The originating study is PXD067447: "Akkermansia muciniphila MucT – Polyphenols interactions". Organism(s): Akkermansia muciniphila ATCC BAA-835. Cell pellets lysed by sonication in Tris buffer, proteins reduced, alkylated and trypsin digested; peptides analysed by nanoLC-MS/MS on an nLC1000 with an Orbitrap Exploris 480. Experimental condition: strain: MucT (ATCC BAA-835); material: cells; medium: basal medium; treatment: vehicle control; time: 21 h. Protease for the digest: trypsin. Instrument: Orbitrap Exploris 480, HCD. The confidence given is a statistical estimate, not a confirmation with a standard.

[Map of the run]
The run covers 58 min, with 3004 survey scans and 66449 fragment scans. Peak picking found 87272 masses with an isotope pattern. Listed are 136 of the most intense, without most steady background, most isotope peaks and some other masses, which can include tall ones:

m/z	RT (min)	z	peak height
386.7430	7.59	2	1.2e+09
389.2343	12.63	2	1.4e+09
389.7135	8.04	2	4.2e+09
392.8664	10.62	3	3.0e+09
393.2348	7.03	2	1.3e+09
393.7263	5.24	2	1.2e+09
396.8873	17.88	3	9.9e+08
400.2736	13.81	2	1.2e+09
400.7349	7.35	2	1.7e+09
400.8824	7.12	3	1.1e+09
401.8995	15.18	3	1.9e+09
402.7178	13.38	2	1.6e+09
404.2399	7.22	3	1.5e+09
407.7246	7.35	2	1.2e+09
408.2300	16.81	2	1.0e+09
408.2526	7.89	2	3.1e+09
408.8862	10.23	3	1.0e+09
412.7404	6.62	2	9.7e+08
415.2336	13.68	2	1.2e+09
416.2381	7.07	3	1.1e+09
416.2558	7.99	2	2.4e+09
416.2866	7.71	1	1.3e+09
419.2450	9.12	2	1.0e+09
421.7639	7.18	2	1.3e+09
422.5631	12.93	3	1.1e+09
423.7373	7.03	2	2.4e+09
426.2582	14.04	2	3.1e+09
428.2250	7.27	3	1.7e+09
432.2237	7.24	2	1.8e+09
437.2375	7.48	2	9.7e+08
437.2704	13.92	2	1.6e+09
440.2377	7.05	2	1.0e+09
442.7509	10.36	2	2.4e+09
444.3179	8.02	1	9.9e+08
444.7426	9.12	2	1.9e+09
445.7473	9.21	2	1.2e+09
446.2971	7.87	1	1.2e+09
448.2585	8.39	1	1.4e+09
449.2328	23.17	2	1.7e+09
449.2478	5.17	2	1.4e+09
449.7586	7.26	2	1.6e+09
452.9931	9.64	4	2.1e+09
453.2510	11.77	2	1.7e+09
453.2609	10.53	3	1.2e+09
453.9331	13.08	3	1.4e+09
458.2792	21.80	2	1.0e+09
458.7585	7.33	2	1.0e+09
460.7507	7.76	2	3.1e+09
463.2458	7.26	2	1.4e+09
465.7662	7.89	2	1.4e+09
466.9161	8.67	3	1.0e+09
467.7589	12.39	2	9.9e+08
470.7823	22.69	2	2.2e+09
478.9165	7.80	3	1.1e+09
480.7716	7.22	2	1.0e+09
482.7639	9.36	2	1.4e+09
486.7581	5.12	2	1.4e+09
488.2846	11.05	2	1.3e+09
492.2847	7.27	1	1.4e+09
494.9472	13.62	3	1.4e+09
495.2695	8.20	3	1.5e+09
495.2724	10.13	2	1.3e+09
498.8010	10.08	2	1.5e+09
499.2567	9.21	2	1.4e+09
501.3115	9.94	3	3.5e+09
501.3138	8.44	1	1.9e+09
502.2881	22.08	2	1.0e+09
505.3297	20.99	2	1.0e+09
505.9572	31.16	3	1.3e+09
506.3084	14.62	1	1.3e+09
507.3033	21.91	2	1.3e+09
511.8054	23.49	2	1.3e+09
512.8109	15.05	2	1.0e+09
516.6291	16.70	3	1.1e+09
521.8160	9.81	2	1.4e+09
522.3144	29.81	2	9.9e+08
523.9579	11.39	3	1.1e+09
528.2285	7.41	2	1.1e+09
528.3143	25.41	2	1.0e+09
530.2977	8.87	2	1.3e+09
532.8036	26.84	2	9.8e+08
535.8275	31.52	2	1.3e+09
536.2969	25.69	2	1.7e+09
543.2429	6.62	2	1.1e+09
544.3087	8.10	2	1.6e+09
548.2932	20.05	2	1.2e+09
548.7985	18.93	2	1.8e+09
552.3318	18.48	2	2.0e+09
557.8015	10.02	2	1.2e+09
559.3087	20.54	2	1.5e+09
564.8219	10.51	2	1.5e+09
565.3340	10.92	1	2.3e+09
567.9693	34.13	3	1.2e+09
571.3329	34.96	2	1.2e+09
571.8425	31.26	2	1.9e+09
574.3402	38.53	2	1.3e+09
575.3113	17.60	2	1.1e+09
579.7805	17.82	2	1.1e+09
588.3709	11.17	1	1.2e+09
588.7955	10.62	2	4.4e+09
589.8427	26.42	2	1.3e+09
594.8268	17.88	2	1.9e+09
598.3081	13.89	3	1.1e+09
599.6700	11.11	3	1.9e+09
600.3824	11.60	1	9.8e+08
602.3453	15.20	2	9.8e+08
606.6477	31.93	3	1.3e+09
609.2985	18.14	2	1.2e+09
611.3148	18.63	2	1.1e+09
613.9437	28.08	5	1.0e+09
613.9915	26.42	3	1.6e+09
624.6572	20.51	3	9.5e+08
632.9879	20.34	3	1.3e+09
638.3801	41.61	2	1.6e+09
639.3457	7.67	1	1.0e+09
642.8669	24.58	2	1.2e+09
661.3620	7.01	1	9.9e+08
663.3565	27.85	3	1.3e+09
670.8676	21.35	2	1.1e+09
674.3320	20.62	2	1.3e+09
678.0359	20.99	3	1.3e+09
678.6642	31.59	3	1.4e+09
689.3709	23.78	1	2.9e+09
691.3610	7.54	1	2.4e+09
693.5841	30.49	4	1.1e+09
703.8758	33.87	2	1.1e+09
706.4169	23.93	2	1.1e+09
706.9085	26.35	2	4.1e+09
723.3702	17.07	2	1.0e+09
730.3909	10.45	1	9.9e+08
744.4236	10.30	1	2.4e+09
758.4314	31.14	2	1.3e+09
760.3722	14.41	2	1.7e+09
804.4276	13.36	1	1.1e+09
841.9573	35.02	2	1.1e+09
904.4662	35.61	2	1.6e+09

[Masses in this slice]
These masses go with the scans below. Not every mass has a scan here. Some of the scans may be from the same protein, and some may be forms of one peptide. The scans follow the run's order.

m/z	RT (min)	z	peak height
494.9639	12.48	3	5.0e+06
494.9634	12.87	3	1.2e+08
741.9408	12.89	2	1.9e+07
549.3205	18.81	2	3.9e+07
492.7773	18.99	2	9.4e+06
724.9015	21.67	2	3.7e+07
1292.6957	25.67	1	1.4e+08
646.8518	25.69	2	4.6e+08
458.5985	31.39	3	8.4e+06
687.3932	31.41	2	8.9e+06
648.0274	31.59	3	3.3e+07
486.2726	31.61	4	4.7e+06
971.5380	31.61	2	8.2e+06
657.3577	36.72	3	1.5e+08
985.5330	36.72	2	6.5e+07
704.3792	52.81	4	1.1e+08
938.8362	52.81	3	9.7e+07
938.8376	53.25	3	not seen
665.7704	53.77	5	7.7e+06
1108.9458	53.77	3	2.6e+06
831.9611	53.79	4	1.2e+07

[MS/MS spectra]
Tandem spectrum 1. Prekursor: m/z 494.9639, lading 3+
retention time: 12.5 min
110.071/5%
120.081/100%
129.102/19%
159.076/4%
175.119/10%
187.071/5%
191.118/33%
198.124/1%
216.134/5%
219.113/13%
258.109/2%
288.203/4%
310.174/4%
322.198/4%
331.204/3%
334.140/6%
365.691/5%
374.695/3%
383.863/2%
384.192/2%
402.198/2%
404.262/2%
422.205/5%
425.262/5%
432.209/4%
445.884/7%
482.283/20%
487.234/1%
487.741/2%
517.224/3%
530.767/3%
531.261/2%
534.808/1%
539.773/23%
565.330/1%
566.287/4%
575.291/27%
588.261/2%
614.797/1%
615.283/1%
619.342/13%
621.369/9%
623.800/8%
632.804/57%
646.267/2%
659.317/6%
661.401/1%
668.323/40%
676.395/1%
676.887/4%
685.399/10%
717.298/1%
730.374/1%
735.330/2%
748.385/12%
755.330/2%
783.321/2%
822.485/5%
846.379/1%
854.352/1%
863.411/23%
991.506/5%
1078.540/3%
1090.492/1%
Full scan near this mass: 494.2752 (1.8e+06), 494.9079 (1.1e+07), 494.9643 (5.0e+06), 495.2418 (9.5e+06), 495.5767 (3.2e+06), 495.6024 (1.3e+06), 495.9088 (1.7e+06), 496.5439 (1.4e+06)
Match: IQLRVPDEKTKR [very likely, 90%]
Peak assignments:
175.119	y(1)
322.198	y(5)-18^2
331.204	y(5)^2
404.262	y(3)
621.369	y(10)^2
661.401	y(5)
676.395	y(11)-18^2
676.887	y(11)-17^2
685.399	y(11)^2
822.485	b(7)

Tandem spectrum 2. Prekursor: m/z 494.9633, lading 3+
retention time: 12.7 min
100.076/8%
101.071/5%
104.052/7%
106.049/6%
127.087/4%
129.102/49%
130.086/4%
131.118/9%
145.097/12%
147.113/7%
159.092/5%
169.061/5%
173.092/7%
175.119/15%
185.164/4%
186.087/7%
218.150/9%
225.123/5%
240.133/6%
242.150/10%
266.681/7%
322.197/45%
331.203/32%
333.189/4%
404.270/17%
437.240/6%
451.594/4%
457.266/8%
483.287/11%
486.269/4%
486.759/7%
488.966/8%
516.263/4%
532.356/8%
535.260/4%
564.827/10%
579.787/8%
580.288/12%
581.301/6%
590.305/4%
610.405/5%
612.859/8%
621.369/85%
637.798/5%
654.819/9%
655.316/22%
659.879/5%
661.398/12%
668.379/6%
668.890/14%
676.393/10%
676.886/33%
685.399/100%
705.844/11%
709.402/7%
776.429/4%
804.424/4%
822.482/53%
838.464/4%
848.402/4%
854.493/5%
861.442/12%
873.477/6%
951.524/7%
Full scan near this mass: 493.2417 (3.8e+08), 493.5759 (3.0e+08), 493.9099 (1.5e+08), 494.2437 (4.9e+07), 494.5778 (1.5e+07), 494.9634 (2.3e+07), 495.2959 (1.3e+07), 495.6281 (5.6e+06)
The same precursor as scan 1 and at about the same time. The peaks in common include scan 1's b(7), y(1), y(5), y(5)^2, y(10)^2 and y(11)^2.
Match: IQLRVPDEKTKR [near certain, 99%]
Peak assignments:
101.071	immonium Q
175.119	y(1)
225.123	b(2)-17
242.150	b(2)
266.681	y(4)^2
322.197	y(5)-18^2
331.203	y(5)^2
437.240	y(7)^2
457.266	y(11)^3
532.356	y(4)
564.827	y(9)^2
610.405	b(5)
612.859	y(10)-17^2
621.369	y(10)^2
661.398	y(5)
676.393	y(11)-18^2
676.886	y(11)-17^2
685.399	y(11)^2
776.429	y(6)
822.482	b(7)
873.477	y(7)
951.524	b(8)

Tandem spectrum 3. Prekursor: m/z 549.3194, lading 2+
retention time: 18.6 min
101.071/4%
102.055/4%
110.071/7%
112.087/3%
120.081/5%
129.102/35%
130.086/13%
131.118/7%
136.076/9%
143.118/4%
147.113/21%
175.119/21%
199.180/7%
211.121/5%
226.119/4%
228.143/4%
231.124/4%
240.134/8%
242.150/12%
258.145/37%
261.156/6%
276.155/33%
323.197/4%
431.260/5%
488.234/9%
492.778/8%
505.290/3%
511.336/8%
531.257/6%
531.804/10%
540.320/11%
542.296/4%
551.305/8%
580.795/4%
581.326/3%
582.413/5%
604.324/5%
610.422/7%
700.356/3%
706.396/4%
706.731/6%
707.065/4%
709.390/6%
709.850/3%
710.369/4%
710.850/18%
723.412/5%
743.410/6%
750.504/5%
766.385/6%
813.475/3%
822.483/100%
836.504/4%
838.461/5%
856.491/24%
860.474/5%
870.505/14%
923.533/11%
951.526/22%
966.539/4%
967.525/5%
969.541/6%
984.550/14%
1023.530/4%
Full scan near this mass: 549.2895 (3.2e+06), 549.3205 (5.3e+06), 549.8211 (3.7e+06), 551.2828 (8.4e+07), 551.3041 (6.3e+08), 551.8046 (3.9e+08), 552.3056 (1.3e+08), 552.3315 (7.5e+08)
Against scan 2, the neutral mass is about 385.24 Da lighter. The peaks in common include scan 2's b(2), b(7) and b(8). Moved by the same mass, divided by the ion's charge: that scan's y(4) to 147.113 (y(1) here), y(5) to 276.155 (y(2) here), y(7) to 488.234 (y(4) here), y(11)^2 to 492.778 (y(8)^2 here).
Match: IQLRVPDEK [near certain, 99%]
Peak assignments:
101.071	immonium Q
102.055	immonium E
112.087	immonium R-17
129.102	y(1)-18
130.086	y(1)-17
147.113	y(1)
242.150	b(2)
258.145	y(2)-18
276.155	y(2)
488.234	y(4)
492.778	y(8)^2
511.336	b(4)
540.320	precursor-18^2
743.410	y(6)
822.483	b(7)
856.491	y(7)
923.533	a(8)
951.526	b(8)
966.539	y(8)-18
967.525	y(8)-17
984.550	y(8)

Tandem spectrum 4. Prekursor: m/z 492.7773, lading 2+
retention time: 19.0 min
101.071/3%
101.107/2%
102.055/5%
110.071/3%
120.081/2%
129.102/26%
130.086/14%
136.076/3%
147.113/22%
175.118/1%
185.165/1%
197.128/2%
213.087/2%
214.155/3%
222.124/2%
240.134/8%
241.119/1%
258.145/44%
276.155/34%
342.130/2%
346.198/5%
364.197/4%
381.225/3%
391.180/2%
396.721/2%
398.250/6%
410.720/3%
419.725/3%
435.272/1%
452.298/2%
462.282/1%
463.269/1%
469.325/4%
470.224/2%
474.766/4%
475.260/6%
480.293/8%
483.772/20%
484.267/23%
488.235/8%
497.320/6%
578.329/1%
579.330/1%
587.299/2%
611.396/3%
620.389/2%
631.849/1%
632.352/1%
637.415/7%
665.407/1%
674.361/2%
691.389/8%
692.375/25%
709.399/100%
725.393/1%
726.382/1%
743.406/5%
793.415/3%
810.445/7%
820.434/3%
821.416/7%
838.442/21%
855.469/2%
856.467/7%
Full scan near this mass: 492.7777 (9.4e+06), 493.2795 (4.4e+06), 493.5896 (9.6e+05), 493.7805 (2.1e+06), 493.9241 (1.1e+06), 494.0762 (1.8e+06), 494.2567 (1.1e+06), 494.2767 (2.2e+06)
Relative to scan 3, the neutral mass is about 113.08 Da lighter. Recurring here: that scan's y(1), y(2), y(4) and y(6). Shifted by that mass: that scan's b(4) to 398.250 (b(3) here), b(7) to 709.399 (b(6) here), b(8) to 838.442 (b(7) here).
Match: QLRVPDEK [near certain, 99%]
Peak assignments:
101.071	a(1)
101.107	immonium K
102.055	immonium E
129.102	y(1)-18
130.086	y(1)-17
147.113	y(1)
197.128	int. VP
213.087	int. PD
214.155	a(2)
258.145	y(2)-18
276.155	y(2)
342.130	int. PDE
346.198	b(6)-18^2
381.225	b(3)-17
391.180	y(3)
398.250	b(3)
410.720	b(7)-18^2
419.725	b(7)^2
469.325	a(4)
470.224	y(4)-18
480.293	b(4)-17
483.772	precursor-18^2
484.267	precursor-17^2
488.235	y(4)
497.320	b(4)
587.299	y(5)
691.389	b(6)-18
692.375	b(6)-17
709.399	b(6)
725.393	y(6)-18
726.382	y(6)-17
743.406	y(6)
810.445	a(7)
820.434	b(7)-18
821.416	b(7)-17
838.442	b(7)

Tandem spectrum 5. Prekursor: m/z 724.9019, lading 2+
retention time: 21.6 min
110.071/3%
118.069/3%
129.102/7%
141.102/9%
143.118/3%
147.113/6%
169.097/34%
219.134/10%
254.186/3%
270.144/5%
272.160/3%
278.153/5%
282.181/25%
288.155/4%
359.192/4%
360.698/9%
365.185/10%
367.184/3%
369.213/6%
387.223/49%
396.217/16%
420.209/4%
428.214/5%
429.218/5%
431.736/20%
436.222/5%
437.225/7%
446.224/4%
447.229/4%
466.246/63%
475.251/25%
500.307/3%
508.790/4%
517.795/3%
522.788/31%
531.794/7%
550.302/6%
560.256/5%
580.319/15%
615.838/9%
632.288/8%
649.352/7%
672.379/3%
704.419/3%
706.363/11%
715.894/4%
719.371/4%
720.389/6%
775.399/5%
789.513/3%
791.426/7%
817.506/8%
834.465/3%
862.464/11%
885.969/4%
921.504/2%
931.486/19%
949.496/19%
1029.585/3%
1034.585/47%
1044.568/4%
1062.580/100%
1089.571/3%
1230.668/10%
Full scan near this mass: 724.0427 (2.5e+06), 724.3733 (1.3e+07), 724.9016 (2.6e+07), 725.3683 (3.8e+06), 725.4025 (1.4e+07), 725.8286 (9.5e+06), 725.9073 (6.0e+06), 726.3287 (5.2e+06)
Match: RHGQAVAAASLPALS [near certain, 99%]
Peak assignments:
110.071	immonium H
141.102	int. PA-28
169.097	int. PA
219.134	y(2)
272.160	y(3)-18
282.181	int. LPA
360.698	b(7)^2
369.213	y(4)-18
387.223	y(4)
396.217	b(8)^2
431.736	b(9)^2
466.246	b(10)-18^2
475.251	b(10)^2
500.307	y(5)
522.788	b(11)-18^2
531.794	b(11)^2
580.319	b(12)^2
615.838	b(13)^2
649.352	b(6)
672.379	b(14)^2
715.894	precursor-18^2
720.389	b(7)
791.426	b(8)
834.465	a(9)
862.464	b(9)
921.504	a(10)
931.486	b(10)-18
949.496	b(10)
1034.585	a(11)
1044.568	b(11)-18
1062.580	b(11)
1230.668	b(13)

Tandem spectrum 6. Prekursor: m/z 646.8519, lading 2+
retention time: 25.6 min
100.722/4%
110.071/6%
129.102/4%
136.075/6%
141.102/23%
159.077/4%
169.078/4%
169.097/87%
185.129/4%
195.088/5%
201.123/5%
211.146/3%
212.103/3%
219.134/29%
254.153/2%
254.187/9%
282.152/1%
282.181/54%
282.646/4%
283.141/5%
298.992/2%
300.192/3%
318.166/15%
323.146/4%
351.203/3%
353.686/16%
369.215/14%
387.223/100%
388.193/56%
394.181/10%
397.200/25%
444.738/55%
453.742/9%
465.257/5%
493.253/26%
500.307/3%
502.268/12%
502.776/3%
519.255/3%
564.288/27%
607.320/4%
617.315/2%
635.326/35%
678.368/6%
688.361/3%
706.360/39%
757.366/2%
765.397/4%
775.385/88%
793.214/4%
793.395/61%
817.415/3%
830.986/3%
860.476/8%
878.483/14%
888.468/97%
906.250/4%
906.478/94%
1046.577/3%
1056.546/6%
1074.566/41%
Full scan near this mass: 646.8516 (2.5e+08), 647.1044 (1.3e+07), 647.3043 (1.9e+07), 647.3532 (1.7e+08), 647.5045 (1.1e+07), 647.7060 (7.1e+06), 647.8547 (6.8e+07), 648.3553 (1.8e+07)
Against scan 5, the neutral mass is about 156.10 Da lighter. Recurring here: that scan's y(2), y(4) and y(5). Moved by the same mass, divided by the ion's charge: scan 5's b(6) to 493.253 (b(5) here), b(7) to 564.288 (b(6) here), b(8) to 635.326 (b(7) here), b(8)^2 to 318.166 (b(7)^2 here), b(9) to 706.360 (b(8) here).
Match: HGQAVAAASLPALS [near certain, 99%]
Peak assignments:
110.071	immonium H
141.102	int. PA-28
159.077	int. AS
169.097	int. PA
185.129	int. AL
195.088	b(2)
201.123	y(2)-18
211.146	int. LP
219.134	y(2)
282.181	int. LPA
318.166	b(7)^2
323.146	b(3)
353.686	b(8)^2
369.215	y(4)-18
387.223	y(4)
388.193	b(9)-18^2
394.181	b(4)
397.200	b(9)^2
444.738	b(10)-18^2
453.742	b(10)^2
465.257	a(5)
493.253	b(5)
500.307	y(5)
502.268	b(11)^2
564.288	b(6)
617.315	b(7)-18
635.326	b(7)
678.368	a(8)
706.360	b(8)
765.397	a(9)
775.385	b(9)-18
793.395	b(9)
878.483	a(10)
888.468	b(10)-18
906.478	b(10)
1046.577	a(12)
1074.566	b(12)

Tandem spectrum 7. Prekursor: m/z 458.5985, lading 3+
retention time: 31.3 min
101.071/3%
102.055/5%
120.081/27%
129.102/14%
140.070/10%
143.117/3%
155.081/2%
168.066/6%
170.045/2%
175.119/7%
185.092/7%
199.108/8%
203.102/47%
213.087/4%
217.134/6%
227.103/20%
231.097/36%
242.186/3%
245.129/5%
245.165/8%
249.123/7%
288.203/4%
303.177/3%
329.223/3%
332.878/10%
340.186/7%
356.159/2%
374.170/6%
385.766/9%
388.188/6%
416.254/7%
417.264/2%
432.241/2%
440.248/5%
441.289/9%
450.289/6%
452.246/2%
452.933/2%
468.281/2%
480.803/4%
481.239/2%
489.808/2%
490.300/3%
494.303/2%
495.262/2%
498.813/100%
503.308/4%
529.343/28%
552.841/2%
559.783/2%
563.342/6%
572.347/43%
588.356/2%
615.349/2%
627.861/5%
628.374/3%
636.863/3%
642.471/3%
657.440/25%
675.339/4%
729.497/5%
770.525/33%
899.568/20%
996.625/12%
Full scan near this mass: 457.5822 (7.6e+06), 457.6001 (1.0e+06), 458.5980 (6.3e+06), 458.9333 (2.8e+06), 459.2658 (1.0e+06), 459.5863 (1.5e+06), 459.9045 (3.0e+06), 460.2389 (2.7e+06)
Match: TEFPELKIQLR [near certain, 99%]
Peak assignments:
101.071	immonium Q
102.055	immonium E
120.081	immonium F
175.119	y(1)
199.108	int. PE-28
203.102	a(2)
213.087	b(2)-18
217.134	int. FP-28
227.103	int. PE
231.097	b(2)
242.186	int. LK
245.129	int. FP
288.203	y(2)
329.223	y(5)^2
332.878	y(8)^3
340.186	int. PEL
356.159	int. EFP-18
374.170	int. EFP
385.766	y(6)^2
450.289	y(7)^2
468.281	int. PELK
489.808	y(8)-18^2
490.300	y(8)-17^2
498.813	y(8)^2
529.343	y(4)
563.342	y(9)-18^2
572.347	y(9)^2
627.861	y(10)-18^2
636.863	y(10)^2
657.440	y(5)
770.525	y(6)
899.568	y(7)
996.625	y(8)

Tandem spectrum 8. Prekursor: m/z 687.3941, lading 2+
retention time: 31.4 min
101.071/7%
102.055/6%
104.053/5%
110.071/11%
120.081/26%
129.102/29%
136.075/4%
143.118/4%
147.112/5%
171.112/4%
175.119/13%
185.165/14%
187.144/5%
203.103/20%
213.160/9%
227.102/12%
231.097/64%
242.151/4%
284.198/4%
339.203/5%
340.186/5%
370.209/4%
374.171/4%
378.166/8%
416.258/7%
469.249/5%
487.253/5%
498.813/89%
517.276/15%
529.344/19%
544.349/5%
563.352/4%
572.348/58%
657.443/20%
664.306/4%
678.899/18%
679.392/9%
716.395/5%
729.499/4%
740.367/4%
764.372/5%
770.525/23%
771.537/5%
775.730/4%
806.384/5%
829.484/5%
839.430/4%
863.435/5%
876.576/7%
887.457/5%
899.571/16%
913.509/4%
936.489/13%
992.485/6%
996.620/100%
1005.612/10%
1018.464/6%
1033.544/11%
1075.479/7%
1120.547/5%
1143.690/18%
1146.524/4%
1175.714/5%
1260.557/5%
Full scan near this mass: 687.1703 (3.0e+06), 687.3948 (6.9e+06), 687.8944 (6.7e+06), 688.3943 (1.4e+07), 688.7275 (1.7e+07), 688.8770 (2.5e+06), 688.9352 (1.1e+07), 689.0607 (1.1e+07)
Same neutral mass as scan 7, in a different charge state and at about the same time. Shared peaks include that scan's y(1), y(4), y(5), y(6), y(7), y(8), y(8)^2 and y(9)^2.
Match: TEFPELKIQLR [near certain, 99%]
Peak assignments:
101.071	immonium Q
102.055	immonium E
120.081	immonium F
175.119	y(1)
203.103	a(2)
227.102	int. PE
231.097	b(2)
242.151	int. IQ
340.186	int. PEL
374.171	int. EFP
378.166	b(3)
416.258	y(3)
487.253	int. FPEL
498.813	y(8)^2
529.344	y(4)
572.348	y(9)^2
657.443	y(5)
770.525	y(6)
899.571	y(7)
996.620	y(8)
1143.690	y(9)
Likely co-fragmented peptide: IVAVNGFVNAGPDFYDHPK (3+, m/z 687.35): y(1) 147.112, b(2) 213.160, b(3) 284.198, y(6) 806.384, y(8) 1018.464, y(9) 1075.479, y(10) 1146.524, y(11) 1260.557

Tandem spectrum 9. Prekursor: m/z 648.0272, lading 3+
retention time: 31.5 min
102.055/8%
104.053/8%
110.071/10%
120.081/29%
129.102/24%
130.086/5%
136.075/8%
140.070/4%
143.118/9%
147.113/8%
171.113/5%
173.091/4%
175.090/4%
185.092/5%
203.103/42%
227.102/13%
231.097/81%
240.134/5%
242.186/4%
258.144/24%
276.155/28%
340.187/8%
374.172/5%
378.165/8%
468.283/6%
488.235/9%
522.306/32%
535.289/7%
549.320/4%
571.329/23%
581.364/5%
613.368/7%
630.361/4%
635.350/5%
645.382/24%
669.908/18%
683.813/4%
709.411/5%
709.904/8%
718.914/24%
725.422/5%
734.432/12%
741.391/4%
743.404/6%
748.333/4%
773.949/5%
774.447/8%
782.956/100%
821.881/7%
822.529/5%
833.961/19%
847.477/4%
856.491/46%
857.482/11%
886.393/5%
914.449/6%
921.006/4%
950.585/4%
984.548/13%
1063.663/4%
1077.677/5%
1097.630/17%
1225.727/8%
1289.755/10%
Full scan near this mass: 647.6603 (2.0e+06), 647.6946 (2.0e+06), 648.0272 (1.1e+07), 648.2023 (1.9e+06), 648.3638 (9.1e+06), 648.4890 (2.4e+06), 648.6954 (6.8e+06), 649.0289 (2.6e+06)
Against scan 7, this peptide measures about 568.29 Da heavier. Recurring here: scan 7's b(2). Shifted by that mass, divided by the ion's charge: scan 7's y(1) to 743.404 (y(6) here), y(2) to 856.491 (y(7) here), y(4) to 1097.630 (y(9) here), y(5) to 1225.727 (y(10) here), y(5)^2 to 613.368 (y(10)^2 here).
Match: TEFPELKIQLRVPDEK [near certain, 99%]
Peak assignments:
102.055	immonium E
120.081	immonium F
129.102	y(1)-18
130.086	y(1)-17
147.113	y(1)
203.103	a(2)
227.102	int. PE
231.097	b(2)
242.186	int. LK
258.144	y(2)-18
276.155	y(2)
340.187	int. PEL
374.172	int. EFP
378.165	b(3)
468.283	int. PELK
488.235	y(4)
522.306	y(13)^3
549.320	y(9)^2
571.329	y(14)^3
581.364	int. PELKI
613.368	y(10)^2
669.908	y(11)^2
718.914	b(12)-18^2
725.422	y(12)-18^2
734.432	y(12)^2
743.404	y(6)
773.949	y(13)-18^2
774.447	y(13)-17^2
782.956	y(13)^2
833.961	b(14)^2
847.477	y(14)-18^2
856.491	y(7)
921.006	y(15)^2
984.548	y(8)
1097.630	y(9)
1225.727	y(10)

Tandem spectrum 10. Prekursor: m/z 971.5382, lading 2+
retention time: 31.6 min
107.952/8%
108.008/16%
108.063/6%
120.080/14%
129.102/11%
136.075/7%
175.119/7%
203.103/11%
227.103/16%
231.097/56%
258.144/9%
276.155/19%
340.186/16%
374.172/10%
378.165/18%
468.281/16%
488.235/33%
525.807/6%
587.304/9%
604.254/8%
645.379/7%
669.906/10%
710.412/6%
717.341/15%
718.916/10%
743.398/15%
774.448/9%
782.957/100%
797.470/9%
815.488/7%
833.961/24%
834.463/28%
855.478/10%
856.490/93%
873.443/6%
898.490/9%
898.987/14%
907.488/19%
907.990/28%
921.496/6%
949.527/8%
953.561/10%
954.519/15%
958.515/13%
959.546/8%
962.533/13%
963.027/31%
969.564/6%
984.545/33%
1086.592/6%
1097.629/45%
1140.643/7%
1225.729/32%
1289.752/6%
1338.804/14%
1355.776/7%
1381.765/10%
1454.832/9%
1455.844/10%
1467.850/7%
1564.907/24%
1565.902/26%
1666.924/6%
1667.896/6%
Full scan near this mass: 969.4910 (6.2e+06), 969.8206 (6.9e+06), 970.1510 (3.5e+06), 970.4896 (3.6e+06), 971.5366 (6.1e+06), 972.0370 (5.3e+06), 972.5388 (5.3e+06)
The same neutral mass as scan 9, at another charge and at about the same time. Recurring here: that scan's y(4), y(6), y(7), y(8), y(9), y(10), y(11)^2 and y(13)^2.
Match: TEFPELKIQLRVPDEK [near certain, 99%]
Peak assignments:
120.080	immonium F
129.102	y(1)-18
203.103	a(2)
227.103	int. PE
231.097	b(2)
258.144	y(2)-18
276.155	y(2)
340.186	int. PEL
374.172	int. EFP
378.165	b(3)
468.281	int. PELK
488.235	y(4)
587.304	y(5)
604.254	b(5)
669.906	y(11)^2
717.341	b(6)
718.916	b(12)-18^2
743.398	y(6)
774.448	y(13)-17^2
782.957	y(13)^2
833.961	b(14)^2
834.463	b(14)^2 iso1
856.490	y(7)
898.490	b(15)^2
898.987	b(15)^2 iso1
958.515	b(8)
962.533	precursor-18^2
963.027	precursor-17^2
984.545	y(8)
1086.592	b(9)
1097.629	y(9)
1225.729	y(10)
1338.804	y(11)
1355.776	b(11)
1454.832	b(12)
1455.844	b(12) iso1
1467.850	y(12)
1564.907	y(13)
1565.902	y(13) iso1
1666.924	b(14)

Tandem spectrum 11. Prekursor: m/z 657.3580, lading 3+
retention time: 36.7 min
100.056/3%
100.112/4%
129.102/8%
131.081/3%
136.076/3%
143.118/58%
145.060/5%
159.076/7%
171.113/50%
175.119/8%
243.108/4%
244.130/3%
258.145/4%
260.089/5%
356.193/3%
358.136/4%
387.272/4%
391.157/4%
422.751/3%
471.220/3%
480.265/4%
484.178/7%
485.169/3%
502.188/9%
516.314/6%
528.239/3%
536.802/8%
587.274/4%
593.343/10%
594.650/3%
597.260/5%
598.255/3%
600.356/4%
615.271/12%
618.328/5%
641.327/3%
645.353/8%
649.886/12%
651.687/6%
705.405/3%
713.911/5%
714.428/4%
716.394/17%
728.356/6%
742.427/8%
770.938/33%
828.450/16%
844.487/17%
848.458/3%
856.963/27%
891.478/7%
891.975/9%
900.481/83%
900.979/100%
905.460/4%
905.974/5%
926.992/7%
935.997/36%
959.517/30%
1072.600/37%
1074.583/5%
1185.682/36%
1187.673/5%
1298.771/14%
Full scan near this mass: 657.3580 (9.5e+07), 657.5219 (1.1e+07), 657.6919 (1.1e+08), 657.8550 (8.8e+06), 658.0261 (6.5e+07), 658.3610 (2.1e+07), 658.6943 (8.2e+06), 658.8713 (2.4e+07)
Match: VASGDGGQIIIDKAEEVLR [near certain, 99%]
Peak assignments:
131.081	int. AS-28
143.118	a(2)
145.060	int. SG
159.076	int. AS
171.113	b(2)
175.119	y(1)
243.108	int. GGQ
244.130	int. DK
258.145	b(3)
260.089	int. SGD
356.193	int. GGQI
358.136	int. DGGQ
387.272	y(3)
422.751	y(7)^2
480.265	y(8)^2
516.314	y(4)
536.802	y(9)^2
593.343	y(10)^2
645.353	y(5)
649.886	y(11)^2
651.687	precursor-17^3
705.405	y(12)-17^2
713.911	y(12)^2
716.394	y(6)
742.427	y(13)^2
770.938	y(14)^2
828.450	y(15)^2
844.487	y(7)
848.458	y(16)-17^2
856.963	y(16)^2
891.478	y(17)-18^2
891.975	y(17)-18^2 iso1
900.481	y(17)^2
900.979	y(17)^2 iso1
926.992	y(18)-18^2
935.997	y(18)^2
959.517	y(8)
1072.600	y(9)
1185.682	y(10)
1298.771	y(11)

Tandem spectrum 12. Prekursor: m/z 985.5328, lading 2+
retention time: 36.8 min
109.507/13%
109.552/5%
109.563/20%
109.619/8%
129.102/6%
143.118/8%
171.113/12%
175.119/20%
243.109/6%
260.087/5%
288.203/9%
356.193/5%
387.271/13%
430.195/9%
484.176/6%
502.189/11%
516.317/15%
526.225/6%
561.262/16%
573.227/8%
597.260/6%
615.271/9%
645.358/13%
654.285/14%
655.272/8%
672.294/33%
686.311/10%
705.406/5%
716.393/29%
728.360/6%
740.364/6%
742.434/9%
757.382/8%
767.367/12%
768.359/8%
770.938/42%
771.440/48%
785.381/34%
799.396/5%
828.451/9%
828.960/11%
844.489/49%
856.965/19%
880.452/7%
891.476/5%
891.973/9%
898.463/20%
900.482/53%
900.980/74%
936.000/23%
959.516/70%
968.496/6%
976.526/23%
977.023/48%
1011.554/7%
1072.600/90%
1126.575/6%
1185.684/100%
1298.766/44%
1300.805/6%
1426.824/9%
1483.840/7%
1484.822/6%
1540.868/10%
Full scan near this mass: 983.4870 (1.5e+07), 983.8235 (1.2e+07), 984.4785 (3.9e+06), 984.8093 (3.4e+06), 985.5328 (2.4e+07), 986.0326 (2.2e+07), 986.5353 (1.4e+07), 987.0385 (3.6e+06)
Same neutral mass as scan 11, at another charge and at about the same time. Shared peaks include scan 11's y(10), y(11), y(13)^2, y(14)^2, y(15)^2, y(16)^2, y(17)^2 and y(18)^2.
Match: VASGDGGQIIIDKAEEVLR [near certain, 99%]
Peak assignments:
143.118	a(2)
171.113	b(2)
175.119	y(1)
243.109	int. GGQ
260.087	int. SGD
288.203	y(2)
356.193	int. GGQI
387.271	y(3)
430.195	b(5)
516.317	y(4)
526.225	b(7)-18
645.358	y(5)
654.285	b(8)-18
655.272	b(8)-17
672.294	b(8)
705.406	y(12)-17^2
716.393	y(6)
742.434	y(13)^2
757.382	a(9)
767.367	b(9)-18
768.359	b(9)-17
770.938	y(14)^2
771.440	y(14)^2 iso1
785.381	b(9)
828.451	y(15)^2
828.960	y(15)^2 iso1
844.489	y(7)
856.965	y(16)^2
880.452	b(10)-18
891.476	y(17)-18^2
891.973	y(17)-17^2
898.463	b(10)
900.482	y(17)^2
900.980	y(17)^2 iso1
936.000	y(18)^2
959.516	y(8)
976.526	precursor-18^2
977.023	precursor-17^2
1011.554	b(11)
1072.600	y(9)
1126.575	b(12)
1185.684	y(10)
1298.766	y(11)
1426.824	y(12)
1483.840	y(13)
1540.868	y(14)

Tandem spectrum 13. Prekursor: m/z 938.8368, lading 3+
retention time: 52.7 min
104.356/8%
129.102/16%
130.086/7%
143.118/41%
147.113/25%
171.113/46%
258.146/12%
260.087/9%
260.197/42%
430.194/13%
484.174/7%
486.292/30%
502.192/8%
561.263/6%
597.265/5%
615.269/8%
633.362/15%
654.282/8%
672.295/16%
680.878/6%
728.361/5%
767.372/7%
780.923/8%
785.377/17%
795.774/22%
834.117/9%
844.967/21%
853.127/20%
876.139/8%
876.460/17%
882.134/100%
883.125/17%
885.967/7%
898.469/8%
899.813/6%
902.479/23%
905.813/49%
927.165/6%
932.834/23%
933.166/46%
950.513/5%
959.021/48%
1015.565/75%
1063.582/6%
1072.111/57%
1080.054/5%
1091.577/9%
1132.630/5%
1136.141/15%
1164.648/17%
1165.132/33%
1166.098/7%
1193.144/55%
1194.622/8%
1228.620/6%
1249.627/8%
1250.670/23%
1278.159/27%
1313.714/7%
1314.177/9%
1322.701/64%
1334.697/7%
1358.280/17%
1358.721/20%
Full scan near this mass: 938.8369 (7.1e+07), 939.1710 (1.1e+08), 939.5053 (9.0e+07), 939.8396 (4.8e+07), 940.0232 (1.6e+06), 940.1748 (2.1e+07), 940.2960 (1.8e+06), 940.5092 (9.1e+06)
Relative to scan 11, the neutral mass is about 844.44 Da heavier. The peaks in common include scan 11's b(2) and b(3). Shifted by that mass, divided by the ion's charge: that scan's y(7)^2 to 844.967 (y(14)^2 here), y(8)^2 to 902.479 (y(15)^2 here), y(9)^2 to 959.021 (y(16)^2 here), y(10)^2 to 1015.565 (y(17)^2 here), y(11)^2 to 1072.111 (y(18)^2 here).
Match: VASGDGGQIIIDKAEEVLRTEFPELK [near certain, 99%]
Peak assignments:
129.102	y(1)-18
130.086	y(1)-17
143.118	a(2)
147.113	y(1)
171.113	b(2)
258.146	b(3)
260.087	int. SGD
260.197	y(2)
430.194	b(5)
486.292	y(4)
633.362	y(5)
654.282	b(8)-18
672.295	b(8)
680.878	y(11)^2
767.372	b(9)-18
780.923	y(13)^2
785.377	b(9)
844.967	y(14)^2
853.127	y(23)^3
882.134	y(24)^3
898.469	b(10)
902.479	y(15)^2
905.813	y(25)^3
932.834	precursor-18^3
933.166	precursor-17^3
950.513	y(16)-17^2
959.021	y(16)^2
1015.565	y(17)^2
1072.111	y(18)^2
1091.577	b(21)^2
1132.630	y(9)
1136.141	y(19)^2
1164.648	y(20)^2
1250.670	y(22)^2
1278.159	b(24)^2
1314.177	y(24)-17^2
1322.701	y(24)^2
1334.697	b(25)^2

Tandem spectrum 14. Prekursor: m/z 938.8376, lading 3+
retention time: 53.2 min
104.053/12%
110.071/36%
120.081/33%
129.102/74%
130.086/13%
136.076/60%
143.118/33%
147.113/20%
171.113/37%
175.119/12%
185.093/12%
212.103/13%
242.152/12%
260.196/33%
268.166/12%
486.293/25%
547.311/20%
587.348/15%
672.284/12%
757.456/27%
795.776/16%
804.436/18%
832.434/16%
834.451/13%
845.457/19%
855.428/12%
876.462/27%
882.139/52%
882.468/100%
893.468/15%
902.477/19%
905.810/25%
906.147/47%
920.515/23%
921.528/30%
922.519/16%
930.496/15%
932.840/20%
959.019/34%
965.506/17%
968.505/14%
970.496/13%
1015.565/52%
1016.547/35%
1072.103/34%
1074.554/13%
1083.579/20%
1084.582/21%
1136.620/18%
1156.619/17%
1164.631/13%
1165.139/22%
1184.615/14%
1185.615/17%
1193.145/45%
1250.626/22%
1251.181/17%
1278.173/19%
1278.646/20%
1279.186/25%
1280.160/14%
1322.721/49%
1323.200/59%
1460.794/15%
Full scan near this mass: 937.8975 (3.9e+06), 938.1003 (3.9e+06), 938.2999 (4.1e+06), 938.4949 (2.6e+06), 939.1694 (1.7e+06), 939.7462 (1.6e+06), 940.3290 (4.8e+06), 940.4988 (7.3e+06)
Same precursor as scan 13. Recurring here: scan 13's y(4), y(15)^2, y(16)^2, y(17)^2, y(18)^2, y(20)^2, y(24)^2 and y(25)^3.
Match: VASGDGGQIIIDKAEEVLRTEFPELK [very likely, 90%]
Peak assignments:
120.081	immonium F
129.102	y(1)-18
130.086	y(1)-17
143.118	a(2)
147.113	y(1)
171.113	b(2)
260.196	y(2)
486.293	y(4)
672.284	b(8)
845.457	y(7)-18
893.468	y(15)-18^2
902.477	y(15)^2
905.810	y(25)^3
906.147	y(25)^3 iso1
932.840	precursor-18^3
959.019	y(16)^2
1015.565	y(17)^2
1072.103	y(18)^2
1164.631	y(20)^2
1165.139	y(20)^2 iso1
1193.145	y(21)^2
1278.173	b(24)^2
1279.186	y(23)^2
1322.721	y(24)^2

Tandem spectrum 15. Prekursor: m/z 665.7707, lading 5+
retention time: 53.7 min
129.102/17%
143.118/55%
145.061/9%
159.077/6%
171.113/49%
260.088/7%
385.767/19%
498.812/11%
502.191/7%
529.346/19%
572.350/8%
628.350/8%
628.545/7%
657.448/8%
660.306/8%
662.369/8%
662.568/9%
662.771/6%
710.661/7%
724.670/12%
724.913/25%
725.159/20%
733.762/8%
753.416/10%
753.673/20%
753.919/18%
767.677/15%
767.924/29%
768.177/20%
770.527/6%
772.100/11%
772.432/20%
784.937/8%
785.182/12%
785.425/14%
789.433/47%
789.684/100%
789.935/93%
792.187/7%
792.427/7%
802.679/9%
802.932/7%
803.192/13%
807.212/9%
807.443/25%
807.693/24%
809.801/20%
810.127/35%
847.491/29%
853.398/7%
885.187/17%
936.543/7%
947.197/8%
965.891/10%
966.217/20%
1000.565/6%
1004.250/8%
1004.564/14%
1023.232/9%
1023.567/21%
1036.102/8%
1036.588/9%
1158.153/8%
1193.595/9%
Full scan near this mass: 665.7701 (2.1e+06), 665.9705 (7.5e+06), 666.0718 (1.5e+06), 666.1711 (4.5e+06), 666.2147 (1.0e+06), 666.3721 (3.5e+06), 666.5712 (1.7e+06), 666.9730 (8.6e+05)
Against scan 14, the neutral mass is about 510.33 Da heavier. Shared peaks include that scan's b(2). Shifted by that mass: that scan's y(1) to 657.448 (y(5) here), y(2) to 770.527 (y(6) here).
Match: VASGDGGQIIIDKAEEVLRTEFPELKIQLR [very likely, 90%]
Peak assignments:
143.118	a(2)
171.113	b(2)
260.088	int. SGD
385.767	y(6)^2
498.812	y(8)^2
529.346	y(4)
572.350	y(9)^2
628.350	y(10)-17^2
657.448	y(5)
662.369	precursor-17^5
662.568	precursor-17^5 iso1
662.771	precursor-17^5 iso2
733.762	y(18)^3
770.527	y(6)
772.100	y(19)^3
772.432	y(19)^3 iso1
809.801	y(20)^3
847.491	y(21)^3
885.187	y(22)^3
965.891	y(25)^3
1000.565	y(16)^2
1023.232	y(27)^3
1023.567	y(27)^3 iso1

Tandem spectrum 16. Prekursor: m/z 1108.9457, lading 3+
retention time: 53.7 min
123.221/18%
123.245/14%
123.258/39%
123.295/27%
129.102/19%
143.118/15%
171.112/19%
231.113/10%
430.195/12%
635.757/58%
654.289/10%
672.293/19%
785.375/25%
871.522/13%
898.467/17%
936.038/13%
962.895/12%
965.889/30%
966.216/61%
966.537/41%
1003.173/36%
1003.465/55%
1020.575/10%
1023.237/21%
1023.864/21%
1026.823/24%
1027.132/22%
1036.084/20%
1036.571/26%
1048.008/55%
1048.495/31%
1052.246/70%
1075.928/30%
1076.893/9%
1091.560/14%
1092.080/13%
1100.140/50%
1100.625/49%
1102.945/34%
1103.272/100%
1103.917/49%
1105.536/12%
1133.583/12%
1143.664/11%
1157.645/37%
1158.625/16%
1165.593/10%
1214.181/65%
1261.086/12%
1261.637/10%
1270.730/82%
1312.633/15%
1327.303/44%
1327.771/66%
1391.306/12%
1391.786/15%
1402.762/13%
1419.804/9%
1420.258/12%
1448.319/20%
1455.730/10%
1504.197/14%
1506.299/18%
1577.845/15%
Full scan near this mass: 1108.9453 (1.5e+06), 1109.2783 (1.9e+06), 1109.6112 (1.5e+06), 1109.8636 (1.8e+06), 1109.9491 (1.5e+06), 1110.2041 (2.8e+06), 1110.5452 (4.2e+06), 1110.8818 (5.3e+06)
Compared with scan 14, this peptide measures about 510.32 Da heavier. Shared peaks include scan 14's b(2) and b(8). Shifted by that mass, divided by the ion's charge: that scan's y(15)^2 to 1157.645 (y(19)^2 here), y(16)^2 to 1214.181 (y(20)^2 here), y(17)^2 to 1270.730 (y(21)^2 here), y(20)^2 to 1419.804 (y(24)^2 here), y(21)^2 to 1448.319 (y(25)^2 here).
Match: VASGDGGQIIIDKAEEVLRTEFPELKIQLR [very likely, 90%]
Peak assignments:
143.118	a(2)
171.112	b(2)
430.195	b(5)
654.289	b(8)-18
672.293	b(8)
785.375	b(9)
871.522	y(14)^2
898.467	b(10)
936.038	y(15)^2
1023.237	y(27)^3
1036.084	y(17)^2
1052.246	y(28)^3
1075.928	y(29)^3
1091.560	b(21)^2
1100.140	y(18)^2
1102.945	precursor-18^3
1103.272	precursor-17^3
1157.645	y(19)^2
1214.181	y(20)^2
1270.730	y(21)^2
1391.306	y(23)^2
1419.804	y(24)^2
1448.319	y(25)^2
1577.845	y(28)^2

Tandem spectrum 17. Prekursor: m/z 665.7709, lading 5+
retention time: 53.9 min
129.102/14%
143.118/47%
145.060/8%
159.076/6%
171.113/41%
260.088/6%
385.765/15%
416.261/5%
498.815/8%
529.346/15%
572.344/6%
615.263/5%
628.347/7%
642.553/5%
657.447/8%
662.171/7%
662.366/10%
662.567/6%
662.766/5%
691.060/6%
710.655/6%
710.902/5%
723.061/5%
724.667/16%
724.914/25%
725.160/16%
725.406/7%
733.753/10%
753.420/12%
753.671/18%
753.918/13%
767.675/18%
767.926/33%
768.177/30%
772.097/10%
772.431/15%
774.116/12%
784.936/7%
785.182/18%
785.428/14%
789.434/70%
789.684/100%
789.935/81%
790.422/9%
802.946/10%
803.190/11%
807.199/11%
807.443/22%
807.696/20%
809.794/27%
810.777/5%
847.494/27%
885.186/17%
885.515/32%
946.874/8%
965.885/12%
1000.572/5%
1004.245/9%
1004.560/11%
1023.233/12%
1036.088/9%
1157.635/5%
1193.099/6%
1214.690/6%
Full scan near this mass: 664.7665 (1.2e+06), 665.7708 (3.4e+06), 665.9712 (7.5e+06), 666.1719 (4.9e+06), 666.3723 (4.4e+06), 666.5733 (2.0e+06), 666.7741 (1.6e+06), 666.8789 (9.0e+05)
The same precursor as scan 15 and at about the same time. Shared peaks include scan 15's y(16)^2, y(18)^3, y(19)^3, y(20)^3, y(21)^3, y(22)^3, y(25)^3 and y(27)^3.
Match: VASGDGGQIIIDKAEEVLRTEFPELKIQLR [near certain, 99%]
Peak assignments:
143.118	a(2)
171.113	b(2)
260.088	int. SGD
385.765	y(6)^2
416.261	y(3)
498.815	y(8)^2
529.346	y(4)
572.344	y(9)^2
628.347	y(10)-17^2
657.447	y(5)
662.171	precursor-18^5
662.366	precursor-17^5
662.567	precursor-17^5 iso1
662.766	precursor-17^5 iso2
691.060	y(17)^3
733.753	y(18)^3
772.097	y(19)^3
772.431	y(19)^3 iso1
809.794	y(20)^3
847.494	y(21)^3
885.186	y(22)^3
885.515	y(22)^3 iso1
946.874	y(24)^3
965.885	y(25)^3
1000.572	y(16)^2
1023.233	y(27)^3
1036.088	y(17)^2
1157.635	y(19)^2

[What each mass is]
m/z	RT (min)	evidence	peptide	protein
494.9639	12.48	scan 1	IQLRVPDEKTKR	ROK family protein (B2UPF0)
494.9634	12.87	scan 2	IQLRVPDEKTKR	ROK family protein (B2UPF0)
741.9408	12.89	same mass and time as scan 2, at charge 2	IQLRVPDEKTKR	ROK family protein (B2UPF0)
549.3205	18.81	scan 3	IQLRVPDEK	ROK family protein (B2UPF0)
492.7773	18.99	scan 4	QLRVPDEK	ROK family protein (B2UPF0)
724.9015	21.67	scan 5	RHGQAVAAASLPALS	ROK family protein (B2UPF0)
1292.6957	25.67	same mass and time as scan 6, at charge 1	HGQAVAAASLPALS	ROK family protein (B2UPF0)
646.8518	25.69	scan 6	HGQAVAAASLPALS	ROK family protein (B2UPF0)
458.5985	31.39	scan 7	TEFPELKIQLR	ROK family protein (B2UPF0)
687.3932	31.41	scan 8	TEFPELKIQLR	ROK family protein (B2UPF0)
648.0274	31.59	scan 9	TEFPELKIQLRVPDEK	ROK family protein (B2UPF0)
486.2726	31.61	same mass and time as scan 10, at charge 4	TEFPELKIQLRVPDEK	ROK family protein (B2UPF0)
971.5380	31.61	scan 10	TEFPELKIQLRVPDEK	ROK family protein (B2UPF0)
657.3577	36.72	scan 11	VASGDGGQIIIDKAEEVLR	ROK family protein (B2UPF0)
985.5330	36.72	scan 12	VASGDGGQIIIDKAEEVLR	ROK family protein (B2UPF0)
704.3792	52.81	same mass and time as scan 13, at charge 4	VASGDGGQIIIDKAEEVLRTEFPELK	ROK family protein (B2UPF0)
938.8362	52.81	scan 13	VASGDGGQIIIDKAEEVLRTEFPELK	ROK family protein (B2UPF0)
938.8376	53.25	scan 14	VASGDGGQIIIDKAEEVLRTEFPELK	ROK family protein (B2UPF0)
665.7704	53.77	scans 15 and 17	VASGDGGQIIIDKAEEVLRTEFPELKIQLR	ROK family protein (B2UPF0)
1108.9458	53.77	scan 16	VASGDGGQIIIDKAEEVLRTEFPELKIQLR	ROK family protein (B2UPF0)
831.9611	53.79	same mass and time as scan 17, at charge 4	VASGDGGQIIIDKAEEVLRTEFPELKIQLR	ROK family protein (B2UPF0)

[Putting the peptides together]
- Scans 1, 2, 3, 4, 5, 6, 7, 8, 9, 10, 11, 12, 13, 14, 15, 16 and 17: 10 peptides of ROK family protein (Amuc_0590, B2UPF0). These scans cover residues 409-460 of its 460 residues.